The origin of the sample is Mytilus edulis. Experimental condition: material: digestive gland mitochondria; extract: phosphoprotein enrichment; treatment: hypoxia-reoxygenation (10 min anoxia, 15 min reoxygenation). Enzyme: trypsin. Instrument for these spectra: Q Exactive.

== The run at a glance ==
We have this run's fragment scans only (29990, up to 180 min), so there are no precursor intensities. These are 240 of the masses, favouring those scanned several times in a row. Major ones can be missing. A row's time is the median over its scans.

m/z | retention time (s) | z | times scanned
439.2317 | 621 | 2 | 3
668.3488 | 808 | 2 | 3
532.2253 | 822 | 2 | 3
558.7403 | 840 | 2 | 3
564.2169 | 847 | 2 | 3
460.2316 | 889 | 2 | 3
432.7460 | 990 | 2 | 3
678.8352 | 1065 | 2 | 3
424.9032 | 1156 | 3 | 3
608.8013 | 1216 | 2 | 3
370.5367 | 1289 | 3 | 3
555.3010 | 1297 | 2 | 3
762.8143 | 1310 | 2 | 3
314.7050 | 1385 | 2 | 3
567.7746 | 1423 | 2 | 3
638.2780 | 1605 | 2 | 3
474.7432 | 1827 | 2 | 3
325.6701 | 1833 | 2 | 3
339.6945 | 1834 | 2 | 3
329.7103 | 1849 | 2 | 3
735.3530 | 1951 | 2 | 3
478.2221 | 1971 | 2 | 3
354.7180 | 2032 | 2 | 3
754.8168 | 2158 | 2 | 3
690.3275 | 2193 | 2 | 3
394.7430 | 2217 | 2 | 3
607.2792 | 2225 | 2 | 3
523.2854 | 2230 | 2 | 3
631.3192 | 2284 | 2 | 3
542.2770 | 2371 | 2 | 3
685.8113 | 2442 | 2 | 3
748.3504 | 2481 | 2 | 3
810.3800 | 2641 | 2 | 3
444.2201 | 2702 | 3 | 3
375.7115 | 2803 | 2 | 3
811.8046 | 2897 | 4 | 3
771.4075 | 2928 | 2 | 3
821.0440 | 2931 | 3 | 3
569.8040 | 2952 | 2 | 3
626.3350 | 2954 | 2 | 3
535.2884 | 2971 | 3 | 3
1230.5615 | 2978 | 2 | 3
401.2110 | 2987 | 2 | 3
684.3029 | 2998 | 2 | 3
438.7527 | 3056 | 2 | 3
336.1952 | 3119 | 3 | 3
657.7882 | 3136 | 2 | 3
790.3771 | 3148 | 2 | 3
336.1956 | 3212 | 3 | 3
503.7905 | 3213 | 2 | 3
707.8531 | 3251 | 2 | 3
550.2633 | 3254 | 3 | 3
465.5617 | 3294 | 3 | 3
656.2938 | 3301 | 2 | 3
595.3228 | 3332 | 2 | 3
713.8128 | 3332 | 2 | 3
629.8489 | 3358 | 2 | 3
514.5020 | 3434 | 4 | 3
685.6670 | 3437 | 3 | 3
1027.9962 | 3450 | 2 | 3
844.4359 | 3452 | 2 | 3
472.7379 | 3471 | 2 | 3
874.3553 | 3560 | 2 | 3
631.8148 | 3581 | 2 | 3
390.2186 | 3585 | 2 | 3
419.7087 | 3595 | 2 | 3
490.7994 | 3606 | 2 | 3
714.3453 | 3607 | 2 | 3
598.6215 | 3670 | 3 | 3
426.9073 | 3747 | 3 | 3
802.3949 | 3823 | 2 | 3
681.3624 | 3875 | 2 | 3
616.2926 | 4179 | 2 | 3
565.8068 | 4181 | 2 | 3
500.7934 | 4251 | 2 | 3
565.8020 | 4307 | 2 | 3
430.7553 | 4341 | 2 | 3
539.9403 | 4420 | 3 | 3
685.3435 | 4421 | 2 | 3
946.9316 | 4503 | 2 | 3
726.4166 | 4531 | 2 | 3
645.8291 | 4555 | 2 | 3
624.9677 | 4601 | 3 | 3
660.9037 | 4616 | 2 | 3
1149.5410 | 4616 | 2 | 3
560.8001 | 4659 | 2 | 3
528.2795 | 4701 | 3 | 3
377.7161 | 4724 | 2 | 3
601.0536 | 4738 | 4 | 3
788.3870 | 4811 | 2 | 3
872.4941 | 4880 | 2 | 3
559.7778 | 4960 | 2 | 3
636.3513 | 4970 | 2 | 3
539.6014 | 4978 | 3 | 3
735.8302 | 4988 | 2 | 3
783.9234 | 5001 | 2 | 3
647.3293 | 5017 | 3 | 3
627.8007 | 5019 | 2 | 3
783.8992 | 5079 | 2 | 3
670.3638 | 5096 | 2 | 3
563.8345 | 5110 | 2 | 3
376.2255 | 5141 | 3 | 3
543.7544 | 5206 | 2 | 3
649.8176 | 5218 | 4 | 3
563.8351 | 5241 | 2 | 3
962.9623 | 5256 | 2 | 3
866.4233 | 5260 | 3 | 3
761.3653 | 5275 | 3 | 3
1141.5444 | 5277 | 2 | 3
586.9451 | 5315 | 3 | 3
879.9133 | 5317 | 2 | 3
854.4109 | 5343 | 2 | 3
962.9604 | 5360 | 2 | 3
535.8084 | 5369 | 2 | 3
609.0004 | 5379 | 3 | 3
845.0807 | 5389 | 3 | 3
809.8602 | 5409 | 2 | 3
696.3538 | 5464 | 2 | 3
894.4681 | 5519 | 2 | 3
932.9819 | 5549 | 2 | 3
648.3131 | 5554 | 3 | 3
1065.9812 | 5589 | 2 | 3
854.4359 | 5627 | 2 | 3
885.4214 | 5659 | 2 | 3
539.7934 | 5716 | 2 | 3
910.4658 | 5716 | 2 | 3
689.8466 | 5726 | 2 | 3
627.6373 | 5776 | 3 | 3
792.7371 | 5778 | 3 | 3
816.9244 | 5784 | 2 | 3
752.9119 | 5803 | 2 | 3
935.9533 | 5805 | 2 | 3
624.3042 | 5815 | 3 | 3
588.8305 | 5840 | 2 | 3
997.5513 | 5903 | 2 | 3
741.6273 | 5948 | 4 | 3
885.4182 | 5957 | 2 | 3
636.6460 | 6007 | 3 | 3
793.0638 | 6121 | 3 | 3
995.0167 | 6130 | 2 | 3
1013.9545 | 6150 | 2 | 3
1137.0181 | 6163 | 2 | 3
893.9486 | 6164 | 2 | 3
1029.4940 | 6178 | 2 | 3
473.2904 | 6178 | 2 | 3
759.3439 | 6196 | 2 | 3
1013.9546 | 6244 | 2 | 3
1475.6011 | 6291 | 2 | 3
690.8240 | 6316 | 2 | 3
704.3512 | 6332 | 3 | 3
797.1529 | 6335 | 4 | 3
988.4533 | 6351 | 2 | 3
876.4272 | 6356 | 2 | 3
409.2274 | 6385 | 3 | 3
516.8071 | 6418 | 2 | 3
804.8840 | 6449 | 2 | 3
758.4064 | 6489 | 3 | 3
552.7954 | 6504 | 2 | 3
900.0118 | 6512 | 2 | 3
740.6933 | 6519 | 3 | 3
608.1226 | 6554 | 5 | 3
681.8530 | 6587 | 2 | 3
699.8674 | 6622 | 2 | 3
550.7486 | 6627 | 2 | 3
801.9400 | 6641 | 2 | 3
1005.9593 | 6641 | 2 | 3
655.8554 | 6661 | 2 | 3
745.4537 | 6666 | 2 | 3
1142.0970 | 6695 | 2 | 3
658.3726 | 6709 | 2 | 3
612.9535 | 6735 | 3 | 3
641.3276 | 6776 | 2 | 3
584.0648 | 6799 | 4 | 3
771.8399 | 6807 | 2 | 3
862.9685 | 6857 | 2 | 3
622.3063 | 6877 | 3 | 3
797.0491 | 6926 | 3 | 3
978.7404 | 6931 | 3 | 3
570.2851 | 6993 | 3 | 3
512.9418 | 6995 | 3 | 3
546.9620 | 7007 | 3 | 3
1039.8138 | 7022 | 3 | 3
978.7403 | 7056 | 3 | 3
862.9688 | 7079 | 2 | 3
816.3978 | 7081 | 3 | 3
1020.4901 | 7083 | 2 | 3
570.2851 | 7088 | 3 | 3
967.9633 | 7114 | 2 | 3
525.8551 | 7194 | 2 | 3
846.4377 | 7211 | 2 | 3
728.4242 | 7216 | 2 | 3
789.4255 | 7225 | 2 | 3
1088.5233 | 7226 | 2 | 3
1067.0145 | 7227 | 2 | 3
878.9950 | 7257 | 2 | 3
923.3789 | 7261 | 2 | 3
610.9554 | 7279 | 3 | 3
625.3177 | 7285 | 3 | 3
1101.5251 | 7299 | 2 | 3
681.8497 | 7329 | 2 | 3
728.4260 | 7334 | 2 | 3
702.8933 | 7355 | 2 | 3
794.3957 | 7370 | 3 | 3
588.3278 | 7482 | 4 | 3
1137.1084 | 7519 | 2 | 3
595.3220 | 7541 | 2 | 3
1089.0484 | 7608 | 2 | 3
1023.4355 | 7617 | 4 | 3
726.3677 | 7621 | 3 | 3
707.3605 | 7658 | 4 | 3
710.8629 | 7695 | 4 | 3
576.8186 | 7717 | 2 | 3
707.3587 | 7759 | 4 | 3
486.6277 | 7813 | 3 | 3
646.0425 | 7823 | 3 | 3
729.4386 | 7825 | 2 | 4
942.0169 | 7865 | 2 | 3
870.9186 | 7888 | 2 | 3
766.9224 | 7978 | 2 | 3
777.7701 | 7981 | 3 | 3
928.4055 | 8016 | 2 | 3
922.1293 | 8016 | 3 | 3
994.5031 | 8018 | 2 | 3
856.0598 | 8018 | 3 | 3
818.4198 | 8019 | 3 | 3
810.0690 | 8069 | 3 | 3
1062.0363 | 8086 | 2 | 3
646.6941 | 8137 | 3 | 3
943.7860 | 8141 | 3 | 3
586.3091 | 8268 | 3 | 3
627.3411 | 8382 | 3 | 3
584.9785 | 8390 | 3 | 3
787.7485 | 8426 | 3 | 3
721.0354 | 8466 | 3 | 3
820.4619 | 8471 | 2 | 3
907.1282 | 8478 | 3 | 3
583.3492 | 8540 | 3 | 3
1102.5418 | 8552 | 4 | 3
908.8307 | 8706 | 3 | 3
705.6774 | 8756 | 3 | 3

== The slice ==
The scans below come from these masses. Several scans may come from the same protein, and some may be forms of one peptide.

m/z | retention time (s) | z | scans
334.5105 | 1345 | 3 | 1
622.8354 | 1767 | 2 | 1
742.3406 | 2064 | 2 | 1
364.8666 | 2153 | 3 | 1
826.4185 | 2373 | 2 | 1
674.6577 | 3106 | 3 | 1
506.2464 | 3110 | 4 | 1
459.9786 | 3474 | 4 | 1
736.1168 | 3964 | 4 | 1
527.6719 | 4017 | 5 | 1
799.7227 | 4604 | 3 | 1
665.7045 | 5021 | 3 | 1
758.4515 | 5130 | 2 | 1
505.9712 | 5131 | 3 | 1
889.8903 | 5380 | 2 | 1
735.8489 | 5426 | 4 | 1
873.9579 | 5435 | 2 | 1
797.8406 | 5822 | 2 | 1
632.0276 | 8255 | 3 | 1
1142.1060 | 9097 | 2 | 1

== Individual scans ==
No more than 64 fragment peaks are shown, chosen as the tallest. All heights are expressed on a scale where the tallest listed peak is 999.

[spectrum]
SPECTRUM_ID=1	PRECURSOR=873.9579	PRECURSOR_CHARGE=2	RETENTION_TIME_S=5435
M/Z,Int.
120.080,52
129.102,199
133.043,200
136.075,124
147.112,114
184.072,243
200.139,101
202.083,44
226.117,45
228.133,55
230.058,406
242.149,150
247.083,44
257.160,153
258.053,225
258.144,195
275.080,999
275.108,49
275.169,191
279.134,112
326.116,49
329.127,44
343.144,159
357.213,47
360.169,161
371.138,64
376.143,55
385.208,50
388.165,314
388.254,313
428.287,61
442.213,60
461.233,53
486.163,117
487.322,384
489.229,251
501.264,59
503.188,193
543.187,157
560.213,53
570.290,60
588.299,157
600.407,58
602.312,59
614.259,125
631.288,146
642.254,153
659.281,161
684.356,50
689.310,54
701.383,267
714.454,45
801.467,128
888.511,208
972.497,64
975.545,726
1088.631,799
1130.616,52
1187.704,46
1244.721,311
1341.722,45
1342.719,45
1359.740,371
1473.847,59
Peak labels: 275.080 = b2, 1088.631 = y10, 975.545 = y9, 487.322 = y4, 1359.740 = y13, 388.165 = b3, 388.254 = y3, 1244.721 = y12, 184.072 = int SN-H2O, 258.053 = b2-NH3, 888.511 = y8, 133.043 = a1, 129.102 = y1-H2O, 258.144 = y2-NH3, 503.188 = b4, 275.169 = y2, 360.169 = a3, 659.281 = b6, 543.187 = b5-NH3, 642.254 = b6-NH3, 257.160 = y2-H2O, 242.149 = int IQ, 631.288 = a6, 486.163 = b4-NH3, 147.112 = y1, 200.139 = int NI-CO, 371.138 = b3-NH3, 600.407 = y5, 228.133 = int NI, 376.143 = int SSSN, 560.213 = b5, 385.208 = int IDGV, 357.213 = int GVIS, 1187.704 = y11, 1342.719 = y13-NH3, 714.454 = y6, 1341.722 = y13-H2O, 202.083 = int SN, 247.083 = a2
Assignment: C[+57.0215]NIDGVISSSNIVIQK, 99%
From: E6.4.1.4A (MEDL_48741, A0A8S3TR18)

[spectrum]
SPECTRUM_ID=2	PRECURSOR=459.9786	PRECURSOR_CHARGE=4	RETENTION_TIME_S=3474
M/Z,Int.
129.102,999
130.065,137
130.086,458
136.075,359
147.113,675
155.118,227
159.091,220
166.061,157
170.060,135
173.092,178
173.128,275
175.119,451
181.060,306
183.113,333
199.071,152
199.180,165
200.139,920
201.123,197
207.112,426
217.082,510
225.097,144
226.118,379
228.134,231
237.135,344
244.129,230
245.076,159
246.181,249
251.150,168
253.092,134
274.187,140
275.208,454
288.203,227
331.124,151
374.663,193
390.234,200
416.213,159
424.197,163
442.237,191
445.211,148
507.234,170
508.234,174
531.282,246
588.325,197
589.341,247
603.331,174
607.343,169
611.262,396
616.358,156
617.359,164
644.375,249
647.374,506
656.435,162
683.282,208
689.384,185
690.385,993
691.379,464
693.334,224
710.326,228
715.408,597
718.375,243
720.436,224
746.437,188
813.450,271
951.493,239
Peak labels: 129.102 = y1-H2O, 147.113 = y1, 217.082 = a2, 647.374 = y6, 130.086 = y1-NH3, 275.208 = y2, 390.234 = y3, 746.437 = y7, 245.076 = b2
Assignment: DEVHMNLDHVSGIDKK, 90%
From: lysophospholipase (MEDL_19568, A0A8S3REG6)

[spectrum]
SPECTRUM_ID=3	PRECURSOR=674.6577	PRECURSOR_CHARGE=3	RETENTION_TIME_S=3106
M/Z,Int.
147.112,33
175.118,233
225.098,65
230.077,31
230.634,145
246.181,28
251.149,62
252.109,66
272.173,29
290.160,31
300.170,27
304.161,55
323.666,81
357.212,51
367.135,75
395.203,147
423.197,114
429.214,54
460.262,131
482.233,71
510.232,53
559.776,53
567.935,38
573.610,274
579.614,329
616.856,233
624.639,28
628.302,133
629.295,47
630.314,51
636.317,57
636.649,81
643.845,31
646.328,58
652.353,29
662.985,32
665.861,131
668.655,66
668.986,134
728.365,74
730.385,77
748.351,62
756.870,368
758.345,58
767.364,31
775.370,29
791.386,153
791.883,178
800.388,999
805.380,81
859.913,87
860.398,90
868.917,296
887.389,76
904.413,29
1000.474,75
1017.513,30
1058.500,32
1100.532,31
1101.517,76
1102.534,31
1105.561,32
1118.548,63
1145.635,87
Peak labels: 800.388 = y14++, 756.870 = y13++, 579.614 = y15+++, 868.917 = y15++, 175.118 = y1, 791.883 = y14-NH3++, 791.386 = y14-H2O++, 395.203 = a4, 230.634 = y3++, 668.986 = precursor-NH3+++, 628.302 = y10++, 460.262 = y3, 423.197 = b4, 860.398 = y15-NH3++, 859.913 = b16++, 636.649 = y17+++ 13C, 323.666 = y5++, 887.389 = y7-NH3, 1101.517 = y9-NH3, 1000.474 = y8-NH3, 728.365 = y12++, 482.233 = a5, 668.655 = precursor-H2O+++, 225.098 = int HS, 1118.548 = b11, 251.149 = int LH, 748.351 = y13-NH3++, 758.345 = y6-NH3, 646.328 = y5, 636.317 = y17+++, 304.161 = y2, 510.232 = b5, 559.776 = b11++, 629.295 = y5-NH3, 767.364 = b8, 1100.532 = b11-H2O, 775.370 = y6, 904.413 = b9
Assignment: DGLHSGSLHTLEEADRER, 99%
From: FAS1 domain-containing protein (MEDL_61382, A0A8S3V683)

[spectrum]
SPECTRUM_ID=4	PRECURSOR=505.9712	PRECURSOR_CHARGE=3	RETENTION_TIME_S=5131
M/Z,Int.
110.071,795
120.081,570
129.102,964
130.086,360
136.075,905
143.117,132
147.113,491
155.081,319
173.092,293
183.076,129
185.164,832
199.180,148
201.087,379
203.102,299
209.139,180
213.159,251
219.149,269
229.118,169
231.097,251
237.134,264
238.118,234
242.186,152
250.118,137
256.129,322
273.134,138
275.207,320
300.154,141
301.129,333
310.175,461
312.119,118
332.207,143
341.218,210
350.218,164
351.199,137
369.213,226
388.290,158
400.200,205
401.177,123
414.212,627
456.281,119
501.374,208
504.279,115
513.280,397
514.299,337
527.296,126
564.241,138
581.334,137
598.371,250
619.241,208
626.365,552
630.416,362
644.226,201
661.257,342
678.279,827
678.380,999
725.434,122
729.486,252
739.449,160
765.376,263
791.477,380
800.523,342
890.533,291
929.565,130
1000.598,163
Peak labels: 678.380 = y6, 129.102 = y1-H2O, 136.075 = Imm-Y, 185.164 = a2, 110.071 = Imm-H, 414.212 = int LYH, 626.365 = b5, 147.113 = y1, 310.175 = y2, 513.280 = int LYHV, 130.086 = y1-NH3, 514.299 = y9++, 256.129 = int PGT, 890.533 = y8, 213.159 = b2, 598.371 = a5, 238.118 = int PGT-H2O, 369.213 = int IPGT, 400.200 = int YHV, 350.218 = int HVI, 581.334 = y5, 527.296 = int LLYH, 725.434 = b6
Assignment: VLLYHVIPGTIYK, 99%
From: FAS1 domain-containing protein (MEDL_61382, A0A8S3V683)
Likely interfering peptide: NYREDITEAEAVELLKK, charge 4, m/z 506.02; its peaks: 275.207 = y2, 388.290 = y3, 501.374 = y4, 630.416 = y5, 678.279 = b5, 729.486 = y6, 800.523 = y7, 929.565 = y8, 1000.598 = y9

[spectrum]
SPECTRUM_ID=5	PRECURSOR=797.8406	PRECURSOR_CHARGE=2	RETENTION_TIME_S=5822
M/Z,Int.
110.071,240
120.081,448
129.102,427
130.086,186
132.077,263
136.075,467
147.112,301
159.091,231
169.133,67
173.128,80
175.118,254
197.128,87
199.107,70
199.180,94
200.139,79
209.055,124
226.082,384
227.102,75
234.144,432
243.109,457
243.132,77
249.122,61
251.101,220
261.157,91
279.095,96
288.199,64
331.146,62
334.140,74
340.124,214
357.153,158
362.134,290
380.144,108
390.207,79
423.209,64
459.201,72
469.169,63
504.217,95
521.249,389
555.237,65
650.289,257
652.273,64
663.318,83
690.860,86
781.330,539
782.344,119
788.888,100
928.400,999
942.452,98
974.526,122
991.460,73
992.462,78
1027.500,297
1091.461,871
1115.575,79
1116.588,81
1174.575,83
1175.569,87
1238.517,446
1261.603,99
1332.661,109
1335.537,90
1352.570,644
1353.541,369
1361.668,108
Peak labels: 928.400 = y7, 1091.461 = y8, 1352.570 = y10, 781.330 = y6, 136.075 = Imm-Y, 243.109 = b2, 120.081 = Imm-F, 1238.517 = y9, 521.249 = y4, 226.082 = b2-NH3, 650.289 = y5, 175.118 = y1, 340.124 = b3-NH3, 357.153 = b3, 504.217 = b4, 1335.537 = y10-NH3, 390.207 = y3
Assignment: NQNFYFMEMNTR, 99%
From: E6.4.1.4A (MEDL_48741, A0A8S3TR18)

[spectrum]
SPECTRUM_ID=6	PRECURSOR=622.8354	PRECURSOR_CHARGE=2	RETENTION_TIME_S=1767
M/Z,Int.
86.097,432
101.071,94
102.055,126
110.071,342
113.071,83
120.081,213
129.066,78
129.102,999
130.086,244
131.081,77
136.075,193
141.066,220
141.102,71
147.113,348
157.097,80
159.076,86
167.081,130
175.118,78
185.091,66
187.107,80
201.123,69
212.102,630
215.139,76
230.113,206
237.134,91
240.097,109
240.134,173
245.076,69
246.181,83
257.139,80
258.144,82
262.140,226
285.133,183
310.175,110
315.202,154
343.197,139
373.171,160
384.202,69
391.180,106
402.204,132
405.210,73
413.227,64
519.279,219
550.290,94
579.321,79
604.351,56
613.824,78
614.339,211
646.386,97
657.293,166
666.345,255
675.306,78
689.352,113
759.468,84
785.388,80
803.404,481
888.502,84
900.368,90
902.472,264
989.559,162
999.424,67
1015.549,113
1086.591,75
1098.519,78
Peak labels: 129.102 = y1-H2O, 212.102 = b3-H2O, 803.404 = y6, 86.097 = Imm-L/I, 147.113 = y1, 110.071 = Imm-H, 902.472 = y7, 666.345 = y5, 130.086 = y1-NH3, 262.140 = y2, 141.066 = b2-H2O, 519.279 = y4, 120.081 = Imm-F, 230.113 = b3, 285.133 = int HF, 240.134 = int KE-H2O, 373.171 = y3-H2O, 315.202 = a4, 343.197 = b4, 402.204 = y6++, 102.055 = Imm-E, 1015.549 = y8, 391.180 = y3, 237.134 = int VH, 159.076 = b2, 258.144 = int KE, 257.139 = int HF-CO, 785.388 = y6-H2O, 579.321 = b6, 613.824 = precursor-H2O++, 131.081 = a2, 1086.591 = y9, 405.210 = int FKE, 245.076 = int ED, 384.202 = int VHF, 413.227 = int HFK
Assignment: GTALVHFKEDK, 99%
From: E6.4.1.4A (MEDL_48741, A0A8S3TR18)

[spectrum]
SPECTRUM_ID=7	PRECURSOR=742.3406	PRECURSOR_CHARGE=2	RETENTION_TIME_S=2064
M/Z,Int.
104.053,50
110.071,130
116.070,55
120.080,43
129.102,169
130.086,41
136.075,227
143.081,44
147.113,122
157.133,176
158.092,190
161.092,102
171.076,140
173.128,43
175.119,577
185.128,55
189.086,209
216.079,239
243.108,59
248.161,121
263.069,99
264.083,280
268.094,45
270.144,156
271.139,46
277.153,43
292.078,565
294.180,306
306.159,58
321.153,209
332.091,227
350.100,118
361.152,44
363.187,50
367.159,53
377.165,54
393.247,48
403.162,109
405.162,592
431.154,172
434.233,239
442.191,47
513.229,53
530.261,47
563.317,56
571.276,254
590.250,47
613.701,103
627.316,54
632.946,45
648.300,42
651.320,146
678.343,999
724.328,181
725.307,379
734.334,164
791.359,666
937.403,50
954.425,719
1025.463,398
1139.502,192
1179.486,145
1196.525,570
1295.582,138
Peak labels: 954.425 = y7, 791.359 = y6, 175.119 = y1, 1196.525 = y10, 1025.463 = y8, 571.276 = y4, 136.075 = Imm-Y, 189.086 = b2, 1139.502 = y9, 158.092 = y1-NH3, 734.334 = y5, 270.144 = b3-H2O, 171.076 = b2-H2O, 1295.582 = y11, 110.071 = Imm-H, 161.092 = a2, 243.108 = int GNA, 306.159 = y2, 513.229 = y8++, 104.053 = Imm-M, 937.403 = y7-NH3, 590.250 = y10-NH3++, 442.191 = b5-NH3, 530.261 = b6, 271.139 = int VGN, 648.300 = y11++
Assignment: STVGNAYGYHQMR, 99%
From: Uncharacterized protein (MEDL_22038, A0A8S3RGU2)

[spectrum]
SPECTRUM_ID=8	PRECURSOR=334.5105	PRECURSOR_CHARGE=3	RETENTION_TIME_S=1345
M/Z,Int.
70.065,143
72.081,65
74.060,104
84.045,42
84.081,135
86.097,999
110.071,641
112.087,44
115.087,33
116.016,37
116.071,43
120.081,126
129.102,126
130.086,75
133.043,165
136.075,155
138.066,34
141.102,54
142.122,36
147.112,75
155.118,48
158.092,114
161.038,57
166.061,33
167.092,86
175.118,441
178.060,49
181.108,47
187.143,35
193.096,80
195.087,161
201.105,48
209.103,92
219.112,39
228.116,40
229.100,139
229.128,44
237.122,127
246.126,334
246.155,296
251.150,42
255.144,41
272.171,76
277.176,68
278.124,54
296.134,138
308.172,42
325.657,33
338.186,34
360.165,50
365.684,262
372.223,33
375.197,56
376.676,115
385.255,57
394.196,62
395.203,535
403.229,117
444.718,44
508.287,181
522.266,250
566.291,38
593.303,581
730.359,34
Peak labels: 86.097 = Imm-L/I, 110.071 = Imm-H, 593.303 = y5, 175.118 = y1, 246.155 = y2, 365.684 = y6++, 522.266 = y4, 195.087 = int GH, 296.134 = int TGH, 120.081 = Imm-F, 158.092 = y1-NH3, 74.060 = Imm-T, 209.103 = int HA, 167.092 = int GH-CO, 394.196 = y7++, 375.197 = y3, 278.124 = int TGH-H2O, 181.108 = int HA-CO, 444.718 = y8++, 112.087 = Imm-R-NH3, 229.128 = y2-NH3, 84.045 = Imm-E-H2O, 219.112 = int AF, 187.143 = a2, 730.359 = y6
Assignment: LTGHAFEAR, 99%
From: E6.4.1.4A (MEDL_48741, A0A8S3TR18)

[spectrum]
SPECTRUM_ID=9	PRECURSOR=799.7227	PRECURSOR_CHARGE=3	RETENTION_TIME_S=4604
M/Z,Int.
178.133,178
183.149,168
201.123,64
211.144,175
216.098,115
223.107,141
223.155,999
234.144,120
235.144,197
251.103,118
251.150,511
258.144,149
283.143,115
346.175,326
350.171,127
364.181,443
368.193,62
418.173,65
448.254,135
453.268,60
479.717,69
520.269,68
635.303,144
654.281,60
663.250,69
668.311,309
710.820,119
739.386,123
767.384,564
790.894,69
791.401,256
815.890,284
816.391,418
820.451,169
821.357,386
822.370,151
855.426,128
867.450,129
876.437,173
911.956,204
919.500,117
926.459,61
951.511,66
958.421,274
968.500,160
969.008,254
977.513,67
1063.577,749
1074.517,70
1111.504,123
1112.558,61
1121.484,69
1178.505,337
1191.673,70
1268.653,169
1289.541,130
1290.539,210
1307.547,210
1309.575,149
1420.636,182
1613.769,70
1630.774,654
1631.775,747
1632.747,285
Peak labels: 223.155 = a2, 1631.775 = y15 13C, 1630.774 = y15, 767.384 = b8, 251.150 = b2, 364.181 = b3-H2O, 816.391 = y15++ 13C, 821.357 = y8, 1178.505 = y11, 668.311 = b7, 815.890 = y15++, 958.421 = y9, 1290.539 = y12-NH3, 1307.547 = y12, 1420.636 = y13, 211.144 = int PI, 183.149 = int PI-CO, 635.303 = y6, 1289.541 = y12-H2O, 739.386 = a8, 234.144 = y2, 710.820 = y13++, 216.098 = int QS, 1613.769 = y15-NH3, 479.717 = y9++, 1121.484 = y10, 520.269 = y5, 977.513 = b10, 654.281 = y12++, 453.268 = int PIIE
Assignment: HIMSAAGVPIIEGYHGEDQSASK, 99%
From: E6.4.1.4A (MEDL_48741, A0A8S3TR18)

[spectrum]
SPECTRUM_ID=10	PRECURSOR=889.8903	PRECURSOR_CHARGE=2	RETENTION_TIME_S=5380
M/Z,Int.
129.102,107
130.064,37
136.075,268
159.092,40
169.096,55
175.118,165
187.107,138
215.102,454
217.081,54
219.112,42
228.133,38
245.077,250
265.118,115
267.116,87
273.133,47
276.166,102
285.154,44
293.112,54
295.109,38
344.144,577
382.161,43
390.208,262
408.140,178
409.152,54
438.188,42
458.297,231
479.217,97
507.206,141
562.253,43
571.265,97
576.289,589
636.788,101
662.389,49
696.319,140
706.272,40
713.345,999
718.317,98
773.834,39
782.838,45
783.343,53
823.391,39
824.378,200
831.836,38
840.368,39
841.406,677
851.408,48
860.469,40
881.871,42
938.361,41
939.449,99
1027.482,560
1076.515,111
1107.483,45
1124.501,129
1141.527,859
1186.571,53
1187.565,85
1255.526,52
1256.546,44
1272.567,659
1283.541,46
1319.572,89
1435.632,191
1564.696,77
Peak labels: 713.345 = y5, 1141.527 = y8, 841.406 = y6, 1272.567 = y9, 576.289 = y4, 344.144 = b3, 1027.482 = y7, 215.102 = b2, 136.075 = Imm-Y, 390.208 = y3, 245.077 = int DE, 824.378 = y6-NH3, 1435.632 = y10, 408.140 = int DEY, 175.118 = y1, 507.206 = b4, 696.319 = y5-NH3, 187.107 = a2, 1124.501 = y8-NH3, 265.118 = int EY-CO, 276.166 = y2, 636.788 = y9++, 718.317 = y10++, 571.265 = y8++, 267.116 = int YM-CO, 217.081 = int DE-CO, 409.152 = int YMN, 293.112 = int EY, 783.343 = y11++ 13C, 1255.526 = y9-NH3, 782.838 = y11++, 438.188 = int HWN, 938.361 = b7, 159.092 = Imm-W, 823.391 = y6-H2O, 773.834 = y11-H2O++, 831.836 = y12-NH3++, 295.109 = int YM
Assignment: VDEYMNWQHWNTR, 99%
From: GST (MEDL_23377, A0A8S3RSB2)

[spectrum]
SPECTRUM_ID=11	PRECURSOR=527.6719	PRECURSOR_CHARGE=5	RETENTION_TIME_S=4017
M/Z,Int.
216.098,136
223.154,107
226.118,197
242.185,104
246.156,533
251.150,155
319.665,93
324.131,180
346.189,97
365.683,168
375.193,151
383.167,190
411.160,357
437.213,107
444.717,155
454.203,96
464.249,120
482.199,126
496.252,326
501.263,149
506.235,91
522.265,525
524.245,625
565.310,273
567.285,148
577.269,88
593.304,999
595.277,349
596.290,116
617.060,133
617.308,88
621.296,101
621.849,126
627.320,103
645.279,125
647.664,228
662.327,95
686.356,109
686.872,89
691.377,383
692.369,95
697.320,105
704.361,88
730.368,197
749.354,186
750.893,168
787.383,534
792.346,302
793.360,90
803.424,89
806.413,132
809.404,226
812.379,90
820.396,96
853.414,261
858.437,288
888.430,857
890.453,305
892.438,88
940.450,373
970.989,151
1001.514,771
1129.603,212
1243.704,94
Relative to scan 8, the neutral mass is about 1632.81 Da heavier. The peaks in common include that scan's y2, y3, y4, y5, y6, y6++ and y8++.
Peak labels: 593.304 = y5, 888.430 = y8, 1001.514 = y9, 787.383 = y7, 246.156 = y2, 522.265 = y4, 411.160 = int SGEH, 858.437 = y15++, 565.310 = y10++, 647.664 = y17+++, 1129.603 = y10, 226.118 = int PQ, 730.368 = y6, 324.131 = int GEH, 750.893 = y13++, 365.683 = y6++, 251.150 = int HL, 444.717 = y8++, 970.989 = y17++, 375.193 = y3, 501.263 = y9++, 216.098 = int QS, 806.413 = y14-NH3++, 621.849 = y11++, 437.213 = int GEHL, 223.154 = int HL-CO, 242.185 = int LK
Assignment: VASGEHLPQSQEELKLTGHAFEAR, 99%
From: E6.4.1.4A (MEDL_48741, A0A8S3TR18)

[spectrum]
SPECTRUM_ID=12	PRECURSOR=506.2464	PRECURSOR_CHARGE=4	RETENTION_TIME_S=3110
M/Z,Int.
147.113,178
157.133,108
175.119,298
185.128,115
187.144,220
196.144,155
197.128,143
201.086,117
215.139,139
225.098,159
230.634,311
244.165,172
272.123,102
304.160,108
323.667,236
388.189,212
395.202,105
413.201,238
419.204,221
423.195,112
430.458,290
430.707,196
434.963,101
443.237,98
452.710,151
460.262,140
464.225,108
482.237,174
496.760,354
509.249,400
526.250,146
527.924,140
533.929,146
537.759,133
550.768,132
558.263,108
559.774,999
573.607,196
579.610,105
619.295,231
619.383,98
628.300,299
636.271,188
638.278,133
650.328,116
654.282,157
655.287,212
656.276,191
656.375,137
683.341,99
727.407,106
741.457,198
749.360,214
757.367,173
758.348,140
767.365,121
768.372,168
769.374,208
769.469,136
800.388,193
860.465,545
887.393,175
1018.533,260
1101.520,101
The same neutral mass as scan 3, at another charge and at about the same time. Recurring here: that scan's y1, y2, y3, y3++, y5++, y10++, y14++ and y15+++.
Peak labels: 559.774 = b11++, 509.249 = y8++, 230.634 = y3++, 628.300 = y10++, 175.119 = y1, 323.667 = y5++, 619.295 = y10-H2O++, 419.204 = y10+++, 187.144 = int TL-CO, 749.360 = b8-H2O, 388.189 = y6++, 573.607 = b16+++, 800.388 = y14++, 636.271 = b7-H2O, 887.393 = y7-NH3, 757.367 = y6-H2O, 225.098 = int HS, 654.282 = b7, 452.710 = b9++, 533.929 = y14+++, 197.128 = int TL-H2O, 460.262 = y3, 758.348 = y6-NH3, 215.139 = int TL, 550.768 = b11-H2O++, 767.365 = b8, 201.086 = int EA, 423.195 = b4, 304.160 = y2, 558.263 = y4-NH3, 395.202 = a4, 579.610 = y15+++, 1101.520 = y9-NH3, 434.963 = y15++++, 443.237 = y3-NH3
Assignment: DGLHSGSLHTLEEADRER, 99%
From: FAS1 domain-containing protein (MEDL_61382, A0A8S3V683)

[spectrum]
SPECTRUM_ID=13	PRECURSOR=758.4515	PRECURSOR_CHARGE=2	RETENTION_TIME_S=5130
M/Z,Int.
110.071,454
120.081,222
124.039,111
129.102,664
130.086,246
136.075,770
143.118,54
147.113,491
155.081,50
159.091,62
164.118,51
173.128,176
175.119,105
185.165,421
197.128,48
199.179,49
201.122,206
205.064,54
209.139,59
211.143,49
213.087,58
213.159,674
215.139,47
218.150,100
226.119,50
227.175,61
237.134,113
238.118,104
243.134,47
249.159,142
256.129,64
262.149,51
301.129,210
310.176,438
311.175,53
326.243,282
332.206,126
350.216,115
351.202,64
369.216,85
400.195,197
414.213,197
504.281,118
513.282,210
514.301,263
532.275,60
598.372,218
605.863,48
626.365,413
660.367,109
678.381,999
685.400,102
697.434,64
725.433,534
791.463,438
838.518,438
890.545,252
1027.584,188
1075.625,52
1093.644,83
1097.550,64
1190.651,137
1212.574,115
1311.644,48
Same neutral mass as scan 4, at another charge and at about the same time. Shared peaks include that scan's b2, b5, b6, y1, y2, y6 and y9++.
Peak labels: 678.381 = y6, 136.075 = Imm-Y, 213.159 = b2, 129.102 = y1-H2O, 725.433 = b6, 147.113 = y1, 110.071 = Imm-H, 310.176 = y2, 791.463 = y7, 838.518 = b7, 185.165 = a2, 626.365 = b5, 326.243 = b3, 514.301 = y9++, 130.086 = y1-NH3, 598.372 = a5, 301.129 = int YH, 513.282 = int LYHV, 400.195 = int YHV, 414.213 = int LYH, 1027.584 = y9, 1190.651 = y10, 350.216 = int HVI, 237.134 = int HV, 660.367 = y6-H2O, 238.118 = int PGT-H2O, 685.400 = b12++, 369.216 = int IPGT, 1093.644 = b10, 256.129 = int PGT, 697.434 = a6, 227.175 = int LL, 532.275 = int PGTIY, 209.139 = int HV-CO, 1075.625 = b10-H2O, 155.081 = int PG, 199.179 = int LL-CO, 211.143 = int IP, 197.128 = int TI-H2O, 215.139 = int TI
Assignment: VLLYHVIPGTIYK, 99%
From: FAS1 domain-containing protein (MEDL_61382, A0A8S3V683)

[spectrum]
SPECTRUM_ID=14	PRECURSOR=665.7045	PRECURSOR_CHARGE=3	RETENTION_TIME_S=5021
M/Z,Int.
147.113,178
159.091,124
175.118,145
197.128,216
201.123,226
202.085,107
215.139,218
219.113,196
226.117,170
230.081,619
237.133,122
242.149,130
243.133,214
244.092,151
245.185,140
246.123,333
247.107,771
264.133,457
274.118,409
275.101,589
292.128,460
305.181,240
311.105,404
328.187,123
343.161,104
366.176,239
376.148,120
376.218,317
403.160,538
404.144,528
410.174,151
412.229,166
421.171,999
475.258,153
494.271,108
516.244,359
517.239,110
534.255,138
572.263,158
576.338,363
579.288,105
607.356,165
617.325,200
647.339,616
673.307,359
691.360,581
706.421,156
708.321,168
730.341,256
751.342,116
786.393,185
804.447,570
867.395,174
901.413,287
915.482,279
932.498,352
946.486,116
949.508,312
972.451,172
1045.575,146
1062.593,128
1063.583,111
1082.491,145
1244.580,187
Peak labels: 691.360 = y7, 804.447 = y8, 576.338 = y6, 932.498 = y9, 376.218 = y4, 949.508 = b8, 915.482 = y9-NH3, 305.181 = y3, 366.176 = int DLH, 147.113 = y1, 607.356 = b5, 706.421 = b6, 475.258 = b8++, 242.149 = int LAG, 1062.593 = b9, 494.271 = int KDLH, 343.161 = int VNE
Assignment: LKDLHVNELQLDSLAGTK at M+1, 99%
From: FAS1 domain-containing protein (MEDL_61382, A0A8S3V683)

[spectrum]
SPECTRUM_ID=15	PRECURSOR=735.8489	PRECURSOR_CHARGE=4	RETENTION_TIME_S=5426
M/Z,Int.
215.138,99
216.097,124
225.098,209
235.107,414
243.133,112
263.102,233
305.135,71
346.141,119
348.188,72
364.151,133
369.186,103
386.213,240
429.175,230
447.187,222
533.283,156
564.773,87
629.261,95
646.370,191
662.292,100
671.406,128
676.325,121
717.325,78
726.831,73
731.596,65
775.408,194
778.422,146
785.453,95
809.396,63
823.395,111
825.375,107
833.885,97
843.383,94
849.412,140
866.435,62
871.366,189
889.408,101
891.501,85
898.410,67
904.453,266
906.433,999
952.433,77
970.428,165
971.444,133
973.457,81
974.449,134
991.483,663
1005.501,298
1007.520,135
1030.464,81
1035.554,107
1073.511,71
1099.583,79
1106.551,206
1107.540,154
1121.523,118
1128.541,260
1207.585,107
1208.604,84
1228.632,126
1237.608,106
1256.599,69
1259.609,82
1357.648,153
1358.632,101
Peak labels: 991.483 = y8, 904.453 = y7, 1128.541 = y9, 386.213 = y3, 225.098 = b2, 775.408 = y6, 646.370 = y5, 871.366 = b8, 970.428 = b9, 533.283 = y4, 1357.648 = y11, 974.449 = y8-NH3, 364.151 = int TDF, 346.141 = int TDF-H2O, 369.186 = y3-NH3, 1358.632 = y23++, 662.292 = b12++, 833.885 = b15-H2O++, 629.261 = b5, 564.773 = y9++, 952.433 = b9-H2O, 1256.599 = y10, 898.410 = b16-NH3++, 731.596 = precursor-NH3++++, 809.396 = y13++
Assignment: HSQFEAGNVHTDFITQHSEELFPNR, 99%
From: E6.4.1.4A (MEDL_48741, A0A8S3TR18)

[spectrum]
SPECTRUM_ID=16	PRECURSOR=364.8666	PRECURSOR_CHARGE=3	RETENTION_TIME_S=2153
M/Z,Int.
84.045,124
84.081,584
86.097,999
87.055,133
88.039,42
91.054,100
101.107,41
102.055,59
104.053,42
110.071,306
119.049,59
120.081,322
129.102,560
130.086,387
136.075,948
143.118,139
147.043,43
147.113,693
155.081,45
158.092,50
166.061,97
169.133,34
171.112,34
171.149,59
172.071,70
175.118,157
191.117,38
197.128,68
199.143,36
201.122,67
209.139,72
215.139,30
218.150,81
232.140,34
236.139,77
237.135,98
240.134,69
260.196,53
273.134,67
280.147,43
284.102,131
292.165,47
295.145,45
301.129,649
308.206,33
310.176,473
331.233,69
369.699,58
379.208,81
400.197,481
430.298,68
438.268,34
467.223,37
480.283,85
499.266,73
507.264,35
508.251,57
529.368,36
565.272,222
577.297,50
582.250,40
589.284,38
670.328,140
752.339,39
Peak labels: 86.097 = Imm-L/I, 136.075 = Imm-Y, 147.113 = y1, 301.129 = b2, 84.081 = Imm-K-NH3, 129.102 = y1-H2O, 400.197 = b3, 310.176 = y2, 130.086 = y1-NH3, 110.071 = Imm-H, 670.328 = b6, 143.118 = int GI-CO, 87.055 = Imm-N, 237.135 = int HV, 480.283 = y4, 499.266 = b4, 209.139 = int HV-CO, 172.071 = int NG, 273.134 = a2, 171.149 = int VV-CO, 577.297 = y5-NH3, 292.165 = y2-H2O, 101.107 = Imm-K, 199.143 = int VV, 171.112 = int GI
Assignment: YHVVNGIYK, 99%
From: FAS1 domain-containing protein (MEDL_61382, A0A8S3V683)

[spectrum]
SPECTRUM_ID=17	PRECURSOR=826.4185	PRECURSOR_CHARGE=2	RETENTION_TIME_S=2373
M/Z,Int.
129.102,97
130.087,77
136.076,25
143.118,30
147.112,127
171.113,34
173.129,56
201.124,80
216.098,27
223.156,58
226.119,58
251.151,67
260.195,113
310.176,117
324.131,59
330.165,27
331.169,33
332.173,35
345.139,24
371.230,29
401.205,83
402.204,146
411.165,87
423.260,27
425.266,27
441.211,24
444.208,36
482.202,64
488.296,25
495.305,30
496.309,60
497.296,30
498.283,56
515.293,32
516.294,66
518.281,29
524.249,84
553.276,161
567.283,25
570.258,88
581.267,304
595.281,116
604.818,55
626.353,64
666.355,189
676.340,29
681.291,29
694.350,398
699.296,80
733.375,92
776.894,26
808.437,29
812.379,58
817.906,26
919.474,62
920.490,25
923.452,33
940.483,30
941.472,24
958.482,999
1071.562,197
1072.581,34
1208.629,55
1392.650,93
Peak labels: 958.482 = y8, 694.350 = b7, 581.267 = b6, 1071.562 = y9, 666.355 = a7, 553.276 = a6, 147.112 = y1, 260.195 = y2, 129.102 = y1-H2O, 1392.650 = b13, 733.375 = y6, 411.165 = int SGEH, 699.296 = int PQSQEE, 130.087 = y1-NH3, 251.151 = int HL, 919.474 = b9, 324.131 = int GEH, 226.119 = int PQ, 223.156 = int HL-CO, 1208.629 = y10, 604.818 = y10++, 444.208 = b5, 171.113 = b2, 143.118 = a2, 940.483 = y8-H2O, 371.230 = y3-H2O, 676.340 = b7-H2O, 518.281 = y4, 216.098 = int QS, 776.894 = y14++, 817.906 = precursor-NH3++, 441.211 = int PQSQ, 941.472 = y8-NH3, 345.139 = int SQE
Assignment: VASGEHLPQSQEELK, 99%
From: E6.4.1.4A (MEDL_48741, A0A8S3TR18)

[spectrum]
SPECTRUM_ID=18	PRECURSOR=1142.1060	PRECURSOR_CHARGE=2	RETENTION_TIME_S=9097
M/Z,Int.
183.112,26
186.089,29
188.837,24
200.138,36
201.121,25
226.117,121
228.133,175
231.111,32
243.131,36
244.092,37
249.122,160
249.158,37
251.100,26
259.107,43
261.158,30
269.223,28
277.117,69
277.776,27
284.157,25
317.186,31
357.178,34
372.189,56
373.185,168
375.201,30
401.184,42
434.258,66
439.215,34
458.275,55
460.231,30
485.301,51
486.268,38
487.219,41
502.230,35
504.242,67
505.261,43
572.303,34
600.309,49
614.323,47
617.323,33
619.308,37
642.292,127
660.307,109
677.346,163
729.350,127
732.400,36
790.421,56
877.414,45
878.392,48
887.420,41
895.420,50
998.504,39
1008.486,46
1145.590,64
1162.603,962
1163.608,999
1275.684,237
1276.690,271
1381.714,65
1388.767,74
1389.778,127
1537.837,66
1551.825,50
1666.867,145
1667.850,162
Peak labels: 1163.608 = y10 13C, 1162.603 = y10, 1276.690 = y11 13C, 1275.684 = y11, 228.133 = int LN, 373.185 = int PQF, 677.346 = y6, 249.122 = a2, 1666.867 = y14, 729.350 = int PQFIQD, 226.117 = int PQ, 660.307 = y6-NH3, 1388.767 = y12, 277.117 = b2, 504.242 = b4, 434.258 = y4, 1145.590 = y10-NH3, 372.189 = b3-H2O, 790.421 = y7, 895.420 = b7, 1551.825 = y13, 600.309 = b5-NH3, 878.392 = b7-NH3, 614.323 = int PQFIQ, 1008.486 = b8, 877.414 = b7-H2O, 259.107 = b2-H2O, 505.261 = int IDYL, 487.219 = b4-NH3, 486.268 = int LPQF, 244.092 = int QD, 200.138 = int LN-CO, 357.178 = int IQD, 617.323 = b5, 261.158 = int FL, 375.201 = int FLN, 183.112 = int SI-H2O, 201.121 = int SI
Assignment: EFLNIDYLLPQFIQDSSIK, 90%
From: Uncharacterized protein (MEDL_22038, A0A8S3RGU2)

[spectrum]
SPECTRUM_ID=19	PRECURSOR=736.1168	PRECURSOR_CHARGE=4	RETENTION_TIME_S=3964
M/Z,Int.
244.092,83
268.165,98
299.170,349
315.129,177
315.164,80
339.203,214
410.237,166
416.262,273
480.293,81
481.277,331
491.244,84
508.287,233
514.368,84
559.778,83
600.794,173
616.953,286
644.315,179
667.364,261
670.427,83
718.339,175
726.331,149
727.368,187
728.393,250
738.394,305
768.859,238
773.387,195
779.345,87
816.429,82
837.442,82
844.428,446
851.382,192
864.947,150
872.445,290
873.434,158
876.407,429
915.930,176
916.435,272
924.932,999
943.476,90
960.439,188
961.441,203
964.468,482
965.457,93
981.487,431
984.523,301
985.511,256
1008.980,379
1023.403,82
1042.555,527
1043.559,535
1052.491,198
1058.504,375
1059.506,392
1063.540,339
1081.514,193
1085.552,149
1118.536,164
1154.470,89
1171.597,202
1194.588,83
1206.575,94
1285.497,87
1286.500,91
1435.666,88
Peak labels: 924.932 = y16++, 964.468 = y8-NH3, 844.428 = y7, 981.487 = y8, 876.407 = y15++, 1008.980 = y18++, 481.277 = int PLGAAA, 738.394 = b8, 616.953 = y16+++, 416.262 = y3, 916.435 = y16-H2O++ 13C, 667.364 = b7, 768.859 = y13++, 339.203 = int APLG, 1052.491 = y19++, 773.387 = y6, 960.439 = y17++, 915.930 = y16-H2O++, 718.339 = y12++, 410.237 = int PLGAA, 1118.536 = y9, 268.165 = int PLG, 1435.666 = y12, 491.244 = y8++, 244.092 = int DQ, 559.778 = y9++
Assignment: WAPLGAAAVSPAPSQTETSHHAQNDQLR at M+1, 99%
From: RUN domain-containing protein 1 (MEDL_37790, A0A8S3SYB6)

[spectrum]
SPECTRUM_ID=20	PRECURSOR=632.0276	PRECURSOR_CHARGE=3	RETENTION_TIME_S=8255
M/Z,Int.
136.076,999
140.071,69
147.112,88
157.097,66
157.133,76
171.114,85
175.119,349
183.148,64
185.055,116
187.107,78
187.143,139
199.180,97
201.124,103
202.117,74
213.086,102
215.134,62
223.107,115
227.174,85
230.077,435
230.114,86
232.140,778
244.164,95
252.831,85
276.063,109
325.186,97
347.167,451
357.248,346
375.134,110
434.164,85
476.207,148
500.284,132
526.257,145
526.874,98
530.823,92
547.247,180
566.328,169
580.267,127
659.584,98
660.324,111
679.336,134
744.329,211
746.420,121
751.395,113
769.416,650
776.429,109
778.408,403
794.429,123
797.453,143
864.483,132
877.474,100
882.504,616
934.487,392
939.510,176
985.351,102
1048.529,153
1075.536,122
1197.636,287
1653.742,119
Peak labels: 769.416 = y7, 882.504 = y8, 357.248 = y3, 1197.636 = y11, 566.328 = b6-H2O, 864.483 = y8-H2O, 794.429 = b8-H2O, 751.395 = y7-H2O, 776.429 = y15++, 213.086 = b2-NH3, 325.186 = b3-H2O, 147.112 = y1, 230.114 = b2, 202.117 = a2
Assignment: QTLLGAIDTVISSHTPLK, 90%
From: RUN domain-containing protein 1 (MEDL_37790, A0A8S3SYB6)

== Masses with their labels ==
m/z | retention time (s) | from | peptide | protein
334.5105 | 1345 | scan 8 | LTGHAFEAR | E6.4.1.4A (A0A8S3TR18)
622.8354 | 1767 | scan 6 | GTALVHFKEDK | E6.4.1.4A (A0A8S3TR18)
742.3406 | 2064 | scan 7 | STVGNAYGYHQMR | Uncharacterized protein (A0A8S3RGU2)
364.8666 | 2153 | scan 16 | YHVVNGIYK | FAS1 domain-containing protein (A0A8S3V683)
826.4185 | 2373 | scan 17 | VASGEHLPQSQEELK | E6.4.1.4A (A0A8S3TR18)
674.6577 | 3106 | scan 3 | DGLHSGSLHTLEEADRER | FAS1 domain-containing protein (A0A8S3V683)
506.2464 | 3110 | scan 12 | DGLHSGSLHTLEEADRER | FAS1 domain-containing protein (A0A8S3V683)
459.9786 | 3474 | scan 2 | DEVHMNLDHVSGIDKK | lysophospholipase (A0A8S3REG6)
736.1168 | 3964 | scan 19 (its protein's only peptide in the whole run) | WAPLGAAAVSPAPSQTETSHHAQNDQLR at M+1 | RUN domain-containing protein 1 (A0A8S3SYB6) (rests on one peptide)
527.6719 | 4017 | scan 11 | VASGEHLPQSQEELKLTGHAFEAR | E6.4.1.4A (A0A8S3TR18)
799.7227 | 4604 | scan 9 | HIMSAAGVPIIEGYHGEDQSASK | E6.4.1.4A (A0A8S3TR18)
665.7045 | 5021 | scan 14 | LKDLHVNELQLDSLAGTK at M+1 | FAS1 domain-containing protein (A0A8S3V683)
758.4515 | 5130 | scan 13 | VLLYHVIPGTIYK | FAS1 domain-containing protein (A0A8S3V683)
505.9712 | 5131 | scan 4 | VLLYHVIPGTIYK | FAS1 domain-containing protein (A0A8S3V683)
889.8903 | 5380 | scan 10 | VDEYMNWQHWNTR | GST (A0A8S3RSB2)
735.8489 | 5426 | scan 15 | HSQFEAGNVHTDFITQHSEELFPNR | E6.4.1.4A (A0A8S3TR18)
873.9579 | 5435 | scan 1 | C[+57.0215]NIDGVISSSNIVIQK | E6.4.1.4A (A0A8S3TR18)
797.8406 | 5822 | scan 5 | NQNFYFMEMNTR | E6.4.1.4A (A0A8S3TR18)
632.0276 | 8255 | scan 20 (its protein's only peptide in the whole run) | QTLLGAIDTVISSHTPLK | RUN domain-containing protein 1 (A0A8S3SYB6) (rests on one peptide)
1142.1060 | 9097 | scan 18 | EFLNIDYLLPQFIQDSSIK | Uncharacterized protein (A0A8S3RGU2)

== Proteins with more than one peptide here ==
- Scans 1, 5, 6, 8, 9, 11, 15 and 17: 8 peptides of E6.4.1.4A (MEDL_48741, A0A8S3TR18). These scans cover residues 141-163, 301-312, 335-358, 449-473, 572-587 and 680-690 of its 700 residues.
- Scans 3, 4, 12, 13, 14 and 16: 4 peptides of FAS1 domain-containing protein (MEDL_61382, A0A8S3V683). These scans cover residues 91-117 and 224-254 of its 303 residues.
- Scans 7 and 18: 2 peptides of Uncharacterized protein (MEDL_22038, A0A8S3RGU2). These scans cover residues 354-366 and 413-431 of its 473 residues.
- Scans 19 and 20: 2 peptides of RUN domain-containing protein 1 (MEDL_37790, A0A8S3SYB6). These scans cover residues 41-68 and 485-502 of its 584 residues.